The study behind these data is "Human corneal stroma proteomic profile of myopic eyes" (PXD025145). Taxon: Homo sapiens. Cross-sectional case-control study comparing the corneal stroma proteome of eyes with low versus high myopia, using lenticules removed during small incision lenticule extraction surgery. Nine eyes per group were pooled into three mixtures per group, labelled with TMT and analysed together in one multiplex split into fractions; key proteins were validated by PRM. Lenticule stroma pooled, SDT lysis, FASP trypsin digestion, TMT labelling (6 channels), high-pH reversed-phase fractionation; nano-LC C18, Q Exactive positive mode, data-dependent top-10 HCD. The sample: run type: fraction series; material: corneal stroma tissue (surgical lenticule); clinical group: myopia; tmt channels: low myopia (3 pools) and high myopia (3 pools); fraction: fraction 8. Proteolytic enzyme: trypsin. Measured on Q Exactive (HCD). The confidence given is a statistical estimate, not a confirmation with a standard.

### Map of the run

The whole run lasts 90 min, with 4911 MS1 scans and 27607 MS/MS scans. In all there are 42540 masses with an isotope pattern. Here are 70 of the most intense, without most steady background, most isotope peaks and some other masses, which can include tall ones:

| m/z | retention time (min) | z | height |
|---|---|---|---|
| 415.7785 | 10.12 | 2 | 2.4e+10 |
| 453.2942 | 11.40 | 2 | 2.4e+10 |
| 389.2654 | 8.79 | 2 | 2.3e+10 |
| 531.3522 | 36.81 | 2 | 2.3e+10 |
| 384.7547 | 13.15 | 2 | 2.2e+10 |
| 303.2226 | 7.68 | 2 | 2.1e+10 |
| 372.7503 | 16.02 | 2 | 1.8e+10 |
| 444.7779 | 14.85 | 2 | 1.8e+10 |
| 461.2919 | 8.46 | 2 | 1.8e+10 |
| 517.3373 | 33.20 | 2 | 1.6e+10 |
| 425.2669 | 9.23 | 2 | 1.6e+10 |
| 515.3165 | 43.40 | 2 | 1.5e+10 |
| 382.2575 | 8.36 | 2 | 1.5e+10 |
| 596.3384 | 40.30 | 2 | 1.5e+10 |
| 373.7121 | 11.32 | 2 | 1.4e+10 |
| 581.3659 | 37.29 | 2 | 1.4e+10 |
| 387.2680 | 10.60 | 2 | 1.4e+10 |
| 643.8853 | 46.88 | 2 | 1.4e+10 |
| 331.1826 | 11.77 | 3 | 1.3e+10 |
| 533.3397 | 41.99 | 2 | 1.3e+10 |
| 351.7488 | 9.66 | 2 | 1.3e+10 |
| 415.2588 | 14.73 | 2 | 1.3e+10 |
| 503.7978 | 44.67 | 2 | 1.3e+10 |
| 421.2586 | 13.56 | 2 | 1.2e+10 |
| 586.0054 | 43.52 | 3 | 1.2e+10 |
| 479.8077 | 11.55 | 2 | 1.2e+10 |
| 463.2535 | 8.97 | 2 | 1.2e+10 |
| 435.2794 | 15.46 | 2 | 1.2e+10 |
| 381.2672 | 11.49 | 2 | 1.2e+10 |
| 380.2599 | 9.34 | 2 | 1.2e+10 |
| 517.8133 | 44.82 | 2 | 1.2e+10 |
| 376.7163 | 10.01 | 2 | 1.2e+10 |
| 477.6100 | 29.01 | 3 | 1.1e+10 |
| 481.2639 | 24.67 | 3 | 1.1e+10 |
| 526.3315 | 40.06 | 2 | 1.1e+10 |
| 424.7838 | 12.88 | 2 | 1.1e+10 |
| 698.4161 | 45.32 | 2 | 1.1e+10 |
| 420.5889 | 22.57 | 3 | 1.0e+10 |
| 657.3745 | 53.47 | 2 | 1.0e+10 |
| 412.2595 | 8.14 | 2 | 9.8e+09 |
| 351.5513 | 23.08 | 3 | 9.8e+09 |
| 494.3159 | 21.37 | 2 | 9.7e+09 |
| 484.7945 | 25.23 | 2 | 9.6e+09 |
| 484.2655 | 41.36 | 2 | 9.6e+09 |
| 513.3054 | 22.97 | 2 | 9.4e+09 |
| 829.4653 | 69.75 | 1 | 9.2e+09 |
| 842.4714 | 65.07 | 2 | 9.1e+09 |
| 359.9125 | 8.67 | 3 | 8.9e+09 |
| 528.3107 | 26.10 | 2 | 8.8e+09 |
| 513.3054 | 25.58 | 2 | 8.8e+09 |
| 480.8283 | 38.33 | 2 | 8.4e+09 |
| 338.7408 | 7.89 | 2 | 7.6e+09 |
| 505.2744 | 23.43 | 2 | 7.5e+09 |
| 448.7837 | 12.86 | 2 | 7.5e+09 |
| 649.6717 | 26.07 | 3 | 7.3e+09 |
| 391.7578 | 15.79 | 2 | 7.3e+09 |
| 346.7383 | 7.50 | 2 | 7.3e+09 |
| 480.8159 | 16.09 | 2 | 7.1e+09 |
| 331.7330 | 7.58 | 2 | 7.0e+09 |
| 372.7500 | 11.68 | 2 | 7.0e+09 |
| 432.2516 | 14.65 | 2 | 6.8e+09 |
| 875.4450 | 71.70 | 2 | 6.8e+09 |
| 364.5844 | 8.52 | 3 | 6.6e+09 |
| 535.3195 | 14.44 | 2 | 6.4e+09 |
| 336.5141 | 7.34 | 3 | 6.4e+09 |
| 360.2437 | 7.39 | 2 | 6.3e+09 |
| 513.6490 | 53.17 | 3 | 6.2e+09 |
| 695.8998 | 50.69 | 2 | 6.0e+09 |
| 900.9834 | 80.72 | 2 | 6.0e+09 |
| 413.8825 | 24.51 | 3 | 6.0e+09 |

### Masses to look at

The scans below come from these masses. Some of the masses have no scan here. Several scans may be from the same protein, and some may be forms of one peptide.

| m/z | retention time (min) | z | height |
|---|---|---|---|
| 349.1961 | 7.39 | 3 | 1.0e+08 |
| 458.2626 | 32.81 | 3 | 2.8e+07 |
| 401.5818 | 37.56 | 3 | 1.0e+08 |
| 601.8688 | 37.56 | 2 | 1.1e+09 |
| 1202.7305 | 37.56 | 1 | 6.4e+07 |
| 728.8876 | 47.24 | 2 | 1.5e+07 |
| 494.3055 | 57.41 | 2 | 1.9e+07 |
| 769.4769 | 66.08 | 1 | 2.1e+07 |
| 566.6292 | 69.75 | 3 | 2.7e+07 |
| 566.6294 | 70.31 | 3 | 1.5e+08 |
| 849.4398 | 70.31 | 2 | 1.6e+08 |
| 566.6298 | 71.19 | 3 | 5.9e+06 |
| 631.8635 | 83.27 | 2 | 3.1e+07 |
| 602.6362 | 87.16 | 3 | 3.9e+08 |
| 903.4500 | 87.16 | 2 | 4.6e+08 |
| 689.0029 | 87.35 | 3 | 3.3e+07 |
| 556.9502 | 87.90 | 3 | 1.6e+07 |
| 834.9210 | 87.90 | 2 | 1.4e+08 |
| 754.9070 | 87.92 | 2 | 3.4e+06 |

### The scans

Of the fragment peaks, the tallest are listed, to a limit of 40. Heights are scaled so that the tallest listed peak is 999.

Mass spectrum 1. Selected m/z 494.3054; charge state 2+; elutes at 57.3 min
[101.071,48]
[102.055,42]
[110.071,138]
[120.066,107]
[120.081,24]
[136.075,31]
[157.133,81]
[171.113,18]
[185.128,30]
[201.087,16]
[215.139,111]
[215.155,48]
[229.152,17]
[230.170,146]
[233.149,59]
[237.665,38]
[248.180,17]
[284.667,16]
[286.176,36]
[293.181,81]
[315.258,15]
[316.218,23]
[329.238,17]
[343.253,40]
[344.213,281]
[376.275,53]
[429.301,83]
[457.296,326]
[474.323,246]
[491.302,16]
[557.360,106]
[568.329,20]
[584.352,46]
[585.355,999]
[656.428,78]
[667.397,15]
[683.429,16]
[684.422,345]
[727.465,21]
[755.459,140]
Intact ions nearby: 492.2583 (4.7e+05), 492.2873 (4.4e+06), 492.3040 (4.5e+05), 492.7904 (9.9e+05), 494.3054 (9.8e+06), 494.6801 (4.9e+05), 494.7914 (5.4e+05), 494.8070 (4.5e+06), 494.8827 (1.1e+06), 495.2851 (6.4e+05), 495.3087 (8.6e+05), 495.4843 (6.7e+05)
Fragment assignments: 120.066 (y1), 233.149 (y2), 344.213 (b1), 457.296 (b2), 585.355 (b3), 684.422 (b4), 755.459 (b5), 102.055 (y1-H2O), 215.139 (y2-H2O), 286.176 (y3-H2O), 568.329 (b3-NH3), 667.397 (b4-NH3), 316.218 (a1), 429.301 (a2), 557.360 (a3), 656.428 (a4), 727.465 (a5), 157.133 (AL-CO internal), 171.113 (VA internal), 185.128 (AL internal), 101.071 (imm. Q), 230.170 (tag ion)
Leading candidate: (tmt)-NLQVALT
Probability: 99%
Protein: Collagen alpha-3(VI) chain (COL6A3, P12111)

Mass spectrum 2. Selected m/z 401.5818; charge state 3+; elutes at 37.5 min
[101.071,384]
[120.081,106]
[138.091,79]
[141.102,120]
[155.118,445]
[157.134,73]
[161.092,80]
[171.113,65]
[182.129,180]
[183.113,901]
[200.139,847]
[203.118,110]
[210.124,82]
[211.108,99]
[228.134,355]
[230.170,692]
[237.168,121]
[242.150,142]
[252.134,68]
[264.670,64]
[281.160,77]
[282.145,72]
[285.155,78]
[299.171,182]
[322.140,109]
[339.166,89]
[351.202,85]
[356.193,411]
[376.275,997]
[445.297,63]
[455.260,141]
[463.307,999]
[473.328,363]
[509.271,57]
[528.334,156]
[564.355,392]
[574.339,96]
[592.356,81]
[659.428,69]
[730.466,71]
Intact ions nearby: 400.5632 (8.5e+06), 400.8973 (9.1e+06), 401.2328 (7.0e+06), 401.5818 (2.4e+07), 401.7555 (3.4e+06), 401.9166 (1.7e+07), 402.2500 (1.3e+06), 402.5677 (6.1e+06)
Fragment assignments: 376.275 (y1), 463.307 (y2), 564.355 (y3), 228.134 (b2), 356.193 (b3), 455.260 (b4), 445.297 (y2-H2O), 659.428 (y4-H2O), 730.466 (y5-H2O), 210.124 (b2-H2O), 211.108 (b2-NH3), 339.166 (b3-NH3), 509.271 (b5-NH3), 200.139 (a2), 171.113 (VA internal), 242.150 (LQ internal), 299.171 (QVA internal), 101.071 (imm. Q), 230.170 (tag ion)
Leading candidate: NLQVALTSK(tmt)
Probability: 99%
Protein: Collagen alpha-3(VI) chain (COL6A3, P12111)

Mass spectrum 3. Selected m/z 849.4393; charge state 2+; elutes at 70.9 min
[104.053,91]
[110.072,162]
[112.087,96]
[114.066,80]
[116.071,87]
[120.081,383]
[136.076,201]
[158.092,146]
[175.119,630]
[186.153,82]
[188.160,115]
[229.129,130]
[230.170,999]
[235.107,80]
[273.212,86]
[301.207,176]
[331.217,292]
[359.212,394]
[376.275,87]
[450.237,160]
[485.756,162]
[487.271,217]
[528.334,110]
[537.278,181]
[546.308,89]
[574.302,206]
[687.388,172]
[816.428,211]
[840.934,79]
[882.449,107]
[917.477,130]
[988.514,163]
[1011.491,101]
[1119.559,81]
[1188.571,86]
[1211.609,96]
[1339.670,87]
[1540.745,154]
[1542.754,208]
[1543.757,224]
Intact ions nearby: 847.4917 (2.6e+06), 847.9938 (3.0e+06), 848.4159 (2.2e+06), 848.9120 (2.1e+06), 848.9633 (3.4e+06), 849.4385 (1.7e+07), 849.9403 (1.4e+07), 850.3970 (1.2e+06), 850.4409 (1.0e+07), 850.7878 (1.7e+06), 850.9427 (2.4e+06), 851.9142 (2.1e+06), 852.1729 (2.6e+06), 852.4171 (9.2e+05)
Fragment assignments: 175.119 (y1), 882.449 (y8), 1011.491 (y9), 1211.609 (y11), 1339.670 (y12), 359.212 (b1), 487.271 (b2), 574.302 (b3), 687.388 (b4), 816.428 (b5), 917.477 (b6), 988.514 (b7), 1119.559 (b8), 158.092 (y1-NH3), 229.129 (y2-NH3), 1188.571 (b9-H2O), 331.217 (a1), 546.308 (a3), 840.934 (parent-NH3^2), 235.107 (SF internal), 104.053 (imm. M), 112.087 (imm. R-NH3), 120.081 (imm. F), 230.170 (tag ion)
Leading candidate: (tmt)-Q(deam)QSLETAMSFVAR
Probability: 99%
Protein: Collagen alpha-3(VI) chain (COL6A3, P12111)

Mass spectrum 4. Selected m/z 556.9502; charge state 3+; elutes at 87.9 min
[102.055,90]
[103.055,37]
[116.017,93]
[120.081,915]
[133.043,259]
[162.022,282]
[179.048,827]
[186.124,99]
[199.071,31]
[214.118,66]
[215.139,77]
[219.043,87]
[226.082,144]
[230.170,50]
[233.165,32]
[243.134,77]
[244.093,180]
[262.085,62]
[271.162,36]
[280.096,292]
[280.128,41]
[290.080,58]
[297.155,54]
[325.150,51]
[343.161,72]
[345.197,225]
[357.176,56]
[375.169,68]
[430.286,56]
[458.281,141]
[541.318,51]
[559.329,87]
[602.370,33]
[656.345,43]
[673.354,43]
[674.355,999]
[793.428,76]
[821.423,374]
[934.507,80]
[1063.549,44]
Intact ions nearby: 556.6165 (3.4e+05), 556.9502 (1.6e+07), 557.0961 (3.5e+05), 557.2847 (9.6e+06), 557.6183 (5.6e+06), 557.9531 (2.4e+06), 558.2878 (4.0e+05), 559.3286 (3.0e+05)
Fragment assignments: 179.048 (y1), 280.096 (y2), 345.197 (b1), 458.281 (b2), 559.329 (b3), 674.355 (b4), 821.423 (b5), 934.507 (b6), 1063.549 (b7), 262.085 (y2-H2O), 375.169 (y3-H2O), 541.318 (b3-H2O), 656.345 (b4-H2O), 430.286 (a2), 793.428 (a5), 186.124 (NV-CO internal), 214.118 (NV internal), 215.139 (LT internal), 226.082 (EN-H2O internal), 243.134 (LE internal), 244.093 (EN internal), 325.150 (ENV-H2O internal), 343.161 (ENV internal), 357.176 (LEN internal), 102.055 (imm. E), 120.081 (imm. F), 133.043 (imm. C(cam)), 230.170 (tag ion)
Leading candidate: (tmt)-DLTDFLENVLTC(cam)
Probability: 99%
Protein: Collagen alpha-3(VI) chain (COL6A3, P12111)

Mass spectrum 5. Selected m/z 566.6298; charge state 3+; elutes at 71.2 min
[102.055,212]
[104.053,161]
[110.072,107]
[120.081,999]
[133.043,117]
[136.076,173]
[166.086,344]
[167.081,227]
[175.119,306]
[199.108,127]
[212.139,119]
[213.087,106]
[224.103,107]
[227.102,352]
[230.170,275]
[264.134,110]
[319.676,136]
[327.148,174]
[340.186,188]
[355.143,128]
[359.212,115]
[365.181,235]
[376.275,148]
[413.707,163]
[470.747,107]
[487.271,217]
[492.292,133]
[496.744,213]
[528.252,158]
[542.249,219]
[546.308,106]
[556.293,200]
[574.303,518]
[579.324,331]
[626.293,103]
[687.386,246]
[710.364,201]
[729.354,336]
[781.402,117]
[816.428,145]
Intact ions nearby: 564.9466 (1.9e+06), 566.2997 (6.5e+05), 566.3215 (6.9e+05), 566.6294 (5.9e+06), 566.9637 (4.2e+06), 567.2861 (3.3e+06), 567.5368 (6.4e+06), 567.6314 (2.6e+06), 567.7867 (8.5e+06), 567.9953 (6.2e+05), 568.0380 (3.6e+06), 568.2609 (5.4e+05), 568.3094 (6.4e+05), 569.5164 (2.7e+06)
Same neutral mass as scan 3, at another charge and at about the same time. Shared peaks include scan 3's b1, b2, b3, b4, b5 and y1.
Fragment assignments: 175.119 (y1), 492.292 (y4), 579.324 (y5), 710.364 (y6), 781.402 (y7), 359.212 (b1), 487.271 (b2), 574.303 (b3), 687.386 (b4), 816.428 (b5), 556.293 (b3-H2O), 546.308 (a3), 102.055 (imm. E), 104.053 (imm. M), 120.081 (imm. F), 230.170 (tag ion)
Leading candidate: (tmt)-Q(deam)QSLETAMSFVAR
Probability: 98%
Protein: Collagen alpha-3(VI) chain (COL6A3, P12111)

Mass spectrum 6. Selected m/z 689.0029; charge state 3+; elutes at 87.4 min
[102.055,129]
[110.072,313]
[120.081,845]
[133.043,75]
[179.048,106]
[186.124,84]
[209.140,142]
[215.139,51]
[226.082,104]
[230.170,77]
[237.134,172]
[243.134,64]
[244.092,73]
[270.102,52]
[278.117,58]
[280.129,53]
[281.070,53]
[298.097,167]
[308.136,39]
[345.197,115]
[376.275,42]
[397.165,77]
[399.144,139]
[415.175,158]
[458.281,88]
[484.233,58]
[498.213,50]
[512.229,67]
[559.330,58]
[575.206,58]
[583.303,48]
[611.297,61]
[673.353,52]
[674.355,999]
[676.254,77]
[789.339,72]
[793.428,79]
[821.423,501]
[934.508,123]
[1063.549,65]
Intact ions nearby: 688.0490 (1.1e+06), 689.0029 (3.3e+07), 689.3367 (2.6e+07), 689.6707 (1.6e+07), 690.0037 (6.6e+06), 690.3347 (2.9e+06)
Relative to scan 4, the neutral mass is about 396.16 Da heavier. Recurring here: that scan's b1, b2, b3, b4, b5, b6, b7 and y1. Moved by the same mass: that scan's y2 to 676.254 (y5 here).
Fragment assignments: 179.048 (y1), 278.117 (y2), 415.175 (y3), 575.206 (y4), 676.254 (y5), 789.339 (y6), 345.197 (b1), 458.281 (b2), 559.330 (b3), 674.355 (b4), 821.423 (b5), 934.508 (b6), 1063.549 (b7), 397.165 (y3-H2O), 793.428 (a5), 209.140 (HV-CO internal), 215.139 (LT internal), 226.082 (EN-H2O internal), 237.134 (HV internal), 243.134 (LE internal), 244.092 (EN internal), 270.102 (C(cam)H-CO internal), 298.097 (C(cam)H internal), 399.144 (TC(cam)H internal), 498.213 (TC(cam)HV internal), 512.229 (LTC(cam)H internal), 102.055 (imm. E), 110.072 (imm. H), 120.081 (imm. F), 133.043 (imm. C(cam)), 230.170 (tag ion)
Leading candidate: (tmt)-DLTDFLENVLTC(cam)HVC(cam)
Probability: 99%
Protein: Collagen alpha-3(VI) chain (COL6A3, P12111)

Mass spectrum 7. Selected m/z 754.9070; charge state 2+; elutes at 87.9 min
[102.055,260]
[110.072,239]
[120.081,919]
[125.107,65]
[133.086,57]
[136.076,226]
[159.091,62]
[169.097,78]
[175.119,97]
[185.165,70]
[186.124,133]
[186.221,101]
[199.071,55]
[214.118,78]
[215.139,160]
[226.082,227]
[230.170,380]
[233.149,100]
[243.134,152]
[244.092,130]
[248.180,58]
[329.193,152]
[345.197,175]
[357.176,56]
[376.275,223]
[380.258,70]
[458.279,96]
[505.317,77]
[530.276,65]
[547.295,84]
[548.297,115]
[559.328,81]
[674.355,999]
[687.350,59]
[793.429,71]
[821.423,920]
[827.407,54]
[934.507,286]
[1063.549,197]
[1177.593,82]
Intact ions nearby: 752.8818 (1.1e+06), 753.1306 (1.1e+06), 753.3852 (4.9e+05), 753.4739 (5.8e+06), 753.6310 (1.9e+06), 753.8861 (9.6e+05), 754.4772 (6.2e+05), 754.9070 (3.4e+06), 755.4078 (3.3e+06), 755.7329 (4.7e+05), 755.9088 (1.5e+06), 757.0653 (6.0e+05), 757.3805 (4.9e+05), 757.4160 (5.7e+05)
Compared with scan 4, this peptide measures about 160.03 Da lighter. Recurring here: scan 4's b1, b2, b3, b4, b5, b6 and b7.
Fragment assignments: 233.149 (y2), 345.197 (b1), 458.279 (b2), 559.328 (b3), 674.355 (b4), 821.423 (b5), 934.507 (b6), 1063.549 (b7), 1177.593 (b8), 102.055 (y1-H2O), 215.139 (y2-H2O), 793.429 (a5), 186.124 (NV-CO internal), 214.118 (NV internal), 226.082 (EN-H2O internal), 243.134 (LE internal), 244.092 (EN internal), 357.176 (LEN internal), 120.081 (imm. F), 230.170 (tag ion)
Leading candidate: (tmt)-DLTDFLENVLT
Probability: 99%
Protein: Collagen alpha-3(VI) chain (COL6A3, P12111)

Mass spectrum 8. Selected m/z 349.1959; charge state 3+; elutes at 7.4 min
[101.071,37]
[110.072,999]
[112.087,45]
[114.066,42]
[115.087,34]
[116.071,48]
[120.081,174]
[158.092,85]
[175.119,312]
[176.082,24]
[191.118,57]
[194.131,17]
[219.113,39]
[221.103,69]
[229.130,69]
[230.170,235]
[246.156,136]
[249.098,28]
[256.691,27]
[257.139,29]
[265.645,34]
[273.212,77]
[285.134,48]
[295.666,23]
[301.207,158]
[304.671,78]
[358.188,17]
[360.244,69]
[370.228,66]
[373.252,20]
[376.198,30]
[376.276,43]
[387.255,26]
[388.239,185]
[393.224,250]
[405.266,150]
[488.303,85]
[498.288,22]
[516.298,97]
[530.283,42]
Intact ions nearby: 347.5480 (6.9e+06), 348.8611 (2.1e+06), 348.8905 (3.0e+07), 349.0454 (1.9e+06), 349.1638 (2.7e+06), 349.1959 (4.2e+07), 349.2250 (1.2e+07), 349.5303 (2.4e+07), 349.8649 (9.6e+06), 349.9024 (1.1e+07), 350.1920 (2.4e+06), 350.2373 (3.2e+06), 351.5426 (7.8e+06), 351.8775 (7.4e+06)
Fragment assignments: 175.119 (y1), 246.156 (y2), 393.224 (y3), 530.283 (y4), 265.645 (y4^2), 301.207 (b1), 388.239 (b2), 516.298 (b3), 158.092 (y1-NH3), 229.130 (y2-NH3), 376.198 (y3-NH3), 370.228 (b2-H2O), 498.288 (b3-H2O), 273.212 (a1), 360.244 (a2), 488.303 (a3), 191.118 (FA-CO internal), 219.113 (FA internal), 257.139 (HF-CO internal), 285.134 (HF internal), 101.071 (imm. Q), 110.072 (imm. H), 112.087 (imm. R-NH3), 120.081 (imm. F), 230.170 (tag ion)
Leading candidate: (tmt)-ASQHFAR
Probability: 99%
Protein: Collagen alpha-3(VI) chain (COL6A3, P12111)

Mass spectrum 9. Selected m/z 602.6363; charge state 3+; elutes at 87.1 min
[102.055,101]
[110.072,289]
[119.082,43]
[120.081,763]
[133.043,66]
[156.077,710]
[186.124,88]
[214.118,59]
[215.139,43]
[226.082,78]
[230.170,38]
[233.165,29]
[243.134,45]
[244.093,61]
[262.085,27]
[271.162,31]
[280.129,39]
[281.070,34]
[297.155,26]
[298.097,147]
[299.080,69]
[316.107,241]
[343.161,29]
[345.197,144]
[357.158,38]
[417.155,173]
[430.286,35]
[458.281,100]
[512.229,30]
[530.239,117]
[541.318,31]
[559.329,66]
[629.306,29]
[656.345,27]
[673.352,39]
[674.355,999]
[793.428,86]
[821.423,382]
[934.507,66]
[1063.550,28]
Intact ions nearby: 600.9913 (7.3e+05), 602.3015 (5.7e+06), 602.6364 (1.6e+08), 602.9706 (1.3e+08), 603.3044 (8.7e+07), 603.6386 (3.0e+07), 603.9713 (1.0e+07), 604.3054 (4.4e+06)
Against scan 4, the neutral mass is about 137.06 Da heavier. Recurring here: scan 4's b1, b2, b3, b4, b5, b6 and b7. Shifted by that mass: scan 4's y1 to 316.107 (y2 here), y2 to 417.155 (y3 here).
Fragment assignments: 156.077 (y1), 316.107 (y2), 417.155 (y3), 530.239 (y4), 629.306 (y5), 345.197 (b1), 458.281 (b2), 559.329 (b3), 674.355 (b4), 821.423 (b5), 934.507 (b6), 1063.550 (b7), 298.097 (y2-H2O), 512.229 (y4-H2O), 541.318 (b3-H2O), 656.345 (b4-H2O), 430.286 (a2), 793.428 (a5), 186.124 (NV-CO internal), 214.118 (NV internal), 215.139 (LT internal), 226.082 (EN-H2O internal), 243.134 (LE internal), 244.093 (EN internal), 262.085 (TC(cam) internal), 343.161 (ENV internal), 102.055 (imm. E), 110.072 (imm. H), 120.081 (imm. F), 133.043 (imm. C(cam)), 230.170 (tag ion)
Leading candidate: (tmt)-DLTDFLENVLTC(cam)H
Probability: 99%
Protein: Collagen alpha-3(VI) chain (COL6A3, P12111)

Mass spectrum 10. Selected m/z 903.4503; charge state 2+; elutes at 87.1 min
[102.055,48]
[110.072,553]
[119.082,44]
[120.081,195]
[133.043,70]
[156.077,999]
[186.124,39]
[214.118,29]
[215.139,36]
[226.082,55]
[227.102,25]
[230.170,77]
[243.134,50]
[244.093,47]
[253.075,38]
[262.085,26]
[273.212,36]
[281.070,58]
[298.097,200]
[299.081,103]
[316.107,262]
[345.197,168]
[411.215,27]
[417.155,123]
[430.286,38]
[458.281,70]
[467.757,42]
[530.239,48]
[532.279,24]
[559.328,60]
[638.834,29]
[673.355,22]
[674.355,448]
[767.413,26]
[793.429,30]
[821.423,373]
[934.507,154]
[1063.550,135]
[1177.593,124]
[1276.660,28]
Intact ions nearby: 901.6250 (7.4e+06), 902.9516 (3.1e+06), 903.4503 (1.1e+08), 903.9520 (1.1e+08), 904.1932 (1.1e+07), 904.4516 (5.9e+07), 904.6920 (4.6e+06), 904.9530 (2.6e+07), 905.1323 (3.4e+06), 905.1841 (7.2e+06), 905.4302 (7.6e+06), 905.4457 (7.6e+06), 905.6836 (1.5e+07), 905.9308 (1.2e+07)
The same neutral mass as scan 9, in a different charge state and at about the same time. The peaks in common include scan 9's b4, b5, b6, b7, y1, y2, y3 and y4.
Fragment assignments: 156.077 (y1), 316.107 (y2), 417.155 (y3), 530.239 (y4), 345.197 (b1), 458.281 (b2), 559.328 (b3), 674.355 (b4), 821.423 (b5), 934.507 (b6), 1063.550 (b7), 1177.593 (b8), 1276.660 (b9), 298.097 (y2-H2O), 430.286 (a2), 793.429 (a5), 186.124 (NV-CO internal), 214.118 (NV internal), 215.139 (LT internal), 226.082 (EN-H2O internal), 243.134 (LE internal), 244.093 (EN internal), 262.085 (TC(cam) internal), 102.055 (imm. E), 110.072 (imm. H), 120.081 (imm. F), 133.043 (imm. C(cam)), 230.170 (tag ion)
Leading candidate: (tmt)-DLTDFLENVLTC(cam)H
Probability: 99%
Protein: Collagen alpha-3(VI) chain (COL6A3, P12111)

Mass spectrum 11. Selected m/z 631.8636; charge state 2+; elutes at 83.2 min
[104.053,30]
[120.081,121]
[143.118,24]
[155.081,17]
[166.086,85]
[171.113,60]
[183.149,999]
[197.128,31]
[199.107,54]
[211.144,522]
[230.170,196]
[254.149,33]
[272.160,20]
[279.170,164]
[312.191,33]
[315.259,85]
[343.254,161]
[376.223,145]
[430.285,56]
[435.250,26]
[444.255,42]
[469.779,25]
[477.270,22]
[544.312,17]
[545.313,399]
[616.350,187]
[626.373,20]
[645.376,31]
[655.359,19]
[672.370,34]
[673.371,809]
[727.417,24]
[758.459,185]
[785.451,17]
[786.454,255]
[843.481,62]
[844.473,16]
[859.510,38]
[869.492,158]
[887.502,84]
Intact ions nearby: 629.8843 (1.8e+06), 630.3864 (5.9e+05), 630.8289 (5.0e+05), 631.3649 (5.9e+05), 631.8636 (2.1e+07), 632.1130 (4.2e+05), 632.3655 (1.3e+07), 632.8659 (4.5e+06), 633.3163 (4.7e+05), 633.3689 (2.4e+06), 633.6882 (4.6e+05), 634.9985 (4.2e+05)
Fragment assignments: 166.086 (y1), 279.170 (y2), 376.223 (y3), 477.270 (y4), 343.254 (b1), 430.285 (b2), 545.313 (b3), 616.350 (b4), 673.371 (b5), 786.454 (b6), 887.502 (b7), 655.359 (b5-H2O), 869.492 (b7-H2O), 315.259 (a1), 645.376 (a5), 758.459 (a6), 859.510 (a7), 143.118 (GI-CO internal), 171.113 (GI internal), 183.149 (PL-CO internal), 199.107 (TP internal), 211.144 (PL internal), 254.149 (GIT-H2O internal), 272.160 (GIT internal), 312.191 (ITP internal), 120.081 (imm. F), 230.170 (tag ion)
Leading candidate: (tmt)-LSDAGITPLF
Probability: 99%
Protein: Collagen alpha-3(VI) chain (COL6A3, P12111)

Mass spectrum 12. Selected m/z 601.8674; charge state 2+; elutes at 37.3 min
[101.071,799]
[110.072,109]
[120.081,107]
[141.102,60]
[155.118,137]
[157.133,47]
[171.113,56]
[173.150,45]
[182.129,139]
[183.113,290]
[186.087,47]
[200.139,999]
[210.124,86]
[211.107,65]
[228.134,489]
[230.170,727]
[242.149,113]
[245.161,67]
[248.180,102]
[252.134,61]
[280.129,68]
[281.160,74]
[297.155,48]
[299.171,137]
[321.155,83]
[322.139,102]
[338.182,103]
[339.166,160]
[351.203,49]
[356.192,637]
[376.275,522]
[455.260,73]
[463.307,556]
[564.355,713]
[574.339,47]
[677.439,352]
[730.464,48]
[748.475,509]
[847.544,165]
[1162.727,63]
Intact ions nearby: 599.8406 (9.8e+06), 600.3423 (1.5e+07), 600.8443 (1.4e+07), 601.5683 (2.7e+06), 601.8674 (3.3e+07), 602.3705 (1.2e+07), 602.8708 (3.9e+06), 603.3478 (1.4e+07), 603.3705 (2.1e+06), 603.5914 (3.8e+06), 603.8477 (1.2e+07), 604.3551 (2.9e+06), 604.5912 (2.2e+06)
The same neutral mass as scan 2, in a different charge state and at about the same time. Recurring here: scan 2's b2, b3, b4, y1, y2 and y3.
Fragment assignments: 376.275 (y1), 463.307 (y2), 564.355 (y3), 677.439 (y4), 748.475 (y5), 847.544 (y6), 228.134 (b2), 356.192 (b3), 455.260 (b4), 730.464 (y5-H2O), 210.124 (b2-H2O), 211.107 (b2-NH3), 338.182 (b3-H2O), 339.166 (b3-NH3), 200.139 (a2), 171.113 (VA internal), 242.149 (LQ internal), 299.171 (QVA internal), 101.071 (imm. Q), 230.170 (tag ion)
Leading candidate: NLQVALTSK(tmt)
Probability: 99%
Protein: Collagen alpha-3(VI) chain (COL6A3, P12111)

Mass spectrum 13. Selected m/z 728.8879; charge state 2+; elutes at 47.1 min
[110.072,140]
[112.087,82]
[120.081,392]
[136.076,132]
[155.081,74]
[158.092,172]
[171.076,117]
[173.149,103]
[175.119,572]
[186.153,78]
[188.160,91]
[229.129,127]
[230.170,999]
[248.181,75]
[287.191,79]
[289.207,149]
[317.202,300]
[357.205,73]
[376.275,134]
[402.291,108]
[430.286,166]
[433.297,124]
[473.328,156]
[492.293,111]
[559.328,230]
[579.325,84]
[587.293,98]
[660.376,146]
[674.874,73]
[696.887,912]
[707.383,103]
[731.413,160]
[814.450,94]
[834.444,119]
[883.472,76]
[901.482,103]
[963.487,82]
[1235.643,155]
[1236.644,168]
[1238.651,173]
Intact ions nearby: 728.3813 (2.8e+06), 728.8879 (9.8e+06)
Against scan 5, the neutral mass is about 241.11 Da lighter. The peaks in common include that scan's y1, y4 and y5.
Fragment assignments: 175.119 (y1), 492.293 (y4), 579.325 (y5), 317.202 (b1), 430.286 (b2), 559.328 (b3), 660.376 (b4), 731.413 (b5), 158.092 (y1-NH3), 229.129 (y2-NH3), 834.444 (y8-CH4SO), 963.487 (y9-CH4SO), 814.450 (b6-CH4SO), 901.482 (b7-CH4SO), 289.207 (a1), 402.291 (a2), 696.887 (parent-CH4SO^2), 112.087 (imm. R-NH3), 120.081 (imm. F), 230.170 (tag ion)
Leading candidate: (tmt)-SLETAM(ox)SFVAR
Probability: 99%
Protein: Collagen alpha-3(VI) chain (COL6A3, P12111)

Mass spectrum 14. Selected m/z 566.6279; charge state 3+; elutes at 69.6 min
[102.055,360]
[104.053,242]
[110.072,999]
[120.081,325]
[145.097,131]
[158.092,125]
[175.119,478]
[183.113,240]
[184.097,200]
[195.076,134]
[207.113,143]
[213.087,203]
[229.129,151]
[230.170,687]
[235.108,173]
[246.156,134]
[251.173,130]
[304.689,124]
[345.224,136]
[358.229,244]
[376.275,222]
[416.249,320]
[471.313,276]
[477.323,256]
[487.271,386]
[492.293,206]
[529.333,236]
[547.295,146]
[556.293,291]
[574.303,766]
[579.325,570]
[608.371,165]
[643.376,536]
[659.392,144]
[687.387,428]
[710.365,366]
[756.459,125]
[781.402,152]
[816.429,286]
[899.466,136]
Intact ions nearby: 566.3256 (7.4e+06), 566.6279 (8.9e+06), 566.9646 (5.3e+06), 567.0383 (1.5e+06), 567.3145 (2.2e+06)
The same neutral mass as scan 3, at another charge. A modification may sit on another residue here, which would move the fragments between the two sites. Shared peaks include scan 3's b2, b3, b4, b5 and y1.
Fragment assignments: 175.119 (y1), 246.156 (y2), 345.224 (y3), 492.293 (y4), 579.325 (y5), 710.365 (y6), 781.402 (y7), 358.229 (b1), 487.271 (b2), 574.303 (b3), 687.387 (b4), 816.429 (b5), 158.092 (y1-NH3), 229.129 (y2-NH3), 556.293 (b3-H2O), 899.466 (b6-H2O), 659.392 (a4), 207.113 (SF-CO internal), 235.108 (SF internal), 102.055 (imm. E), 104.053 (imm. M), 120.081 (imm. F), 230.170 (tag ion)
Leading candidate: (tmt)-QQ(deam)SLETAMSFVAR
Probability: 98%
Protein: Collagen alpha-3(VI) chain (COL6A3, P12111)

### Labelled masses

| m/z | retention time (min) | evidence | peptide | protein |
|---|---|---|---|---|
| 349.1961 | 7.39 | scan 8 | (tmt)-ASQHFAR | COL6A3 |
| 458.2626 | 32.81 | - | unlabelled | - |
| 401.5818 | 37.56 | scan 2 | NLQVALTSK(tmt) | COL6A3 |
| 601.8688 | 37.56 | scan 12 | NLQVALTSK(tmt) | COL6A3 |
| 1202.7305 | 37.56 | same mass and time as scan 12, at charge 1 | NLQVALTSK(tmt) | COL6A3 |
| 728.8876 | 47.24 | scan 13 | (tmt)-SLETAM(ox)SFVAR | COL6A3 |
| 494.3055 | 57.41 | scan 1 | (tmt)-NLQVALT | COL6A3 |
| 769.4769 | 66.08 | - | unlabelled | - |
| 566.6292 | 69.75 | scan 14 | (tmt)-QQ(deam)SLETAMSFVAR | COL6A3 |
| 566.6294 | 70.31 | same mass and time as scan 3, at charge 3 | (tmt)-Q(deam)QSLETAMSFVAR | COL6A3 |
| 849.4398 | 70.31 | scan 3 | (tmt)-Q(deam)QSLETAMSFVAR | COL6A3 |
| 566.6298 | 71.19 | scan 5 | (tmt)-Q(deam)QSLETAMSFVAR | COL6A3 |
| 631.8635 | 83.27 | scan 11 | (tmt)-LSDAGITPLF | COL6A3 |
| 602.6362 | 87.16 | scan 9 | (tmt)-DLTDFLENVLTC(cam)H | COL6A3 |
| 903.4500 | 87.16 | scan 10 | (tmt)-DLTDFLENVLTC(cam)H | COL6A3 |
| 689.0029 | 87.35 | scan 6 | (tmt)-DLTDFLENVLTC(cam)HVC(cam) | COL6A3 |
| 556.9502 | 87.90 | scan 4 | (tmt)-DLTDFLENVLTC(cam) | COL6A3 |
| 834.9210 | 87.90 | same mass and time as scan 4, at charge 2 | (tmt)-DLTDFLENVLTC(cam) | COL6A3 |
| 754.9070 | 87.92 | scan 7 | (tmt)-DLTDFLENVLT | COL6A3 |

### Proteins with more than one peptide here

- Scans 1, 2, 3, 4, 5, 6, 7, 8, 9, 10, 11, 12, 13 and 14: 10 peptides of Collagen alpha-3(VI) chain (COL6A3, P12111). These scans cover residues 2475-2496, 2533-2542, 2573-2587 and 2657-2663 of its 3177 residues.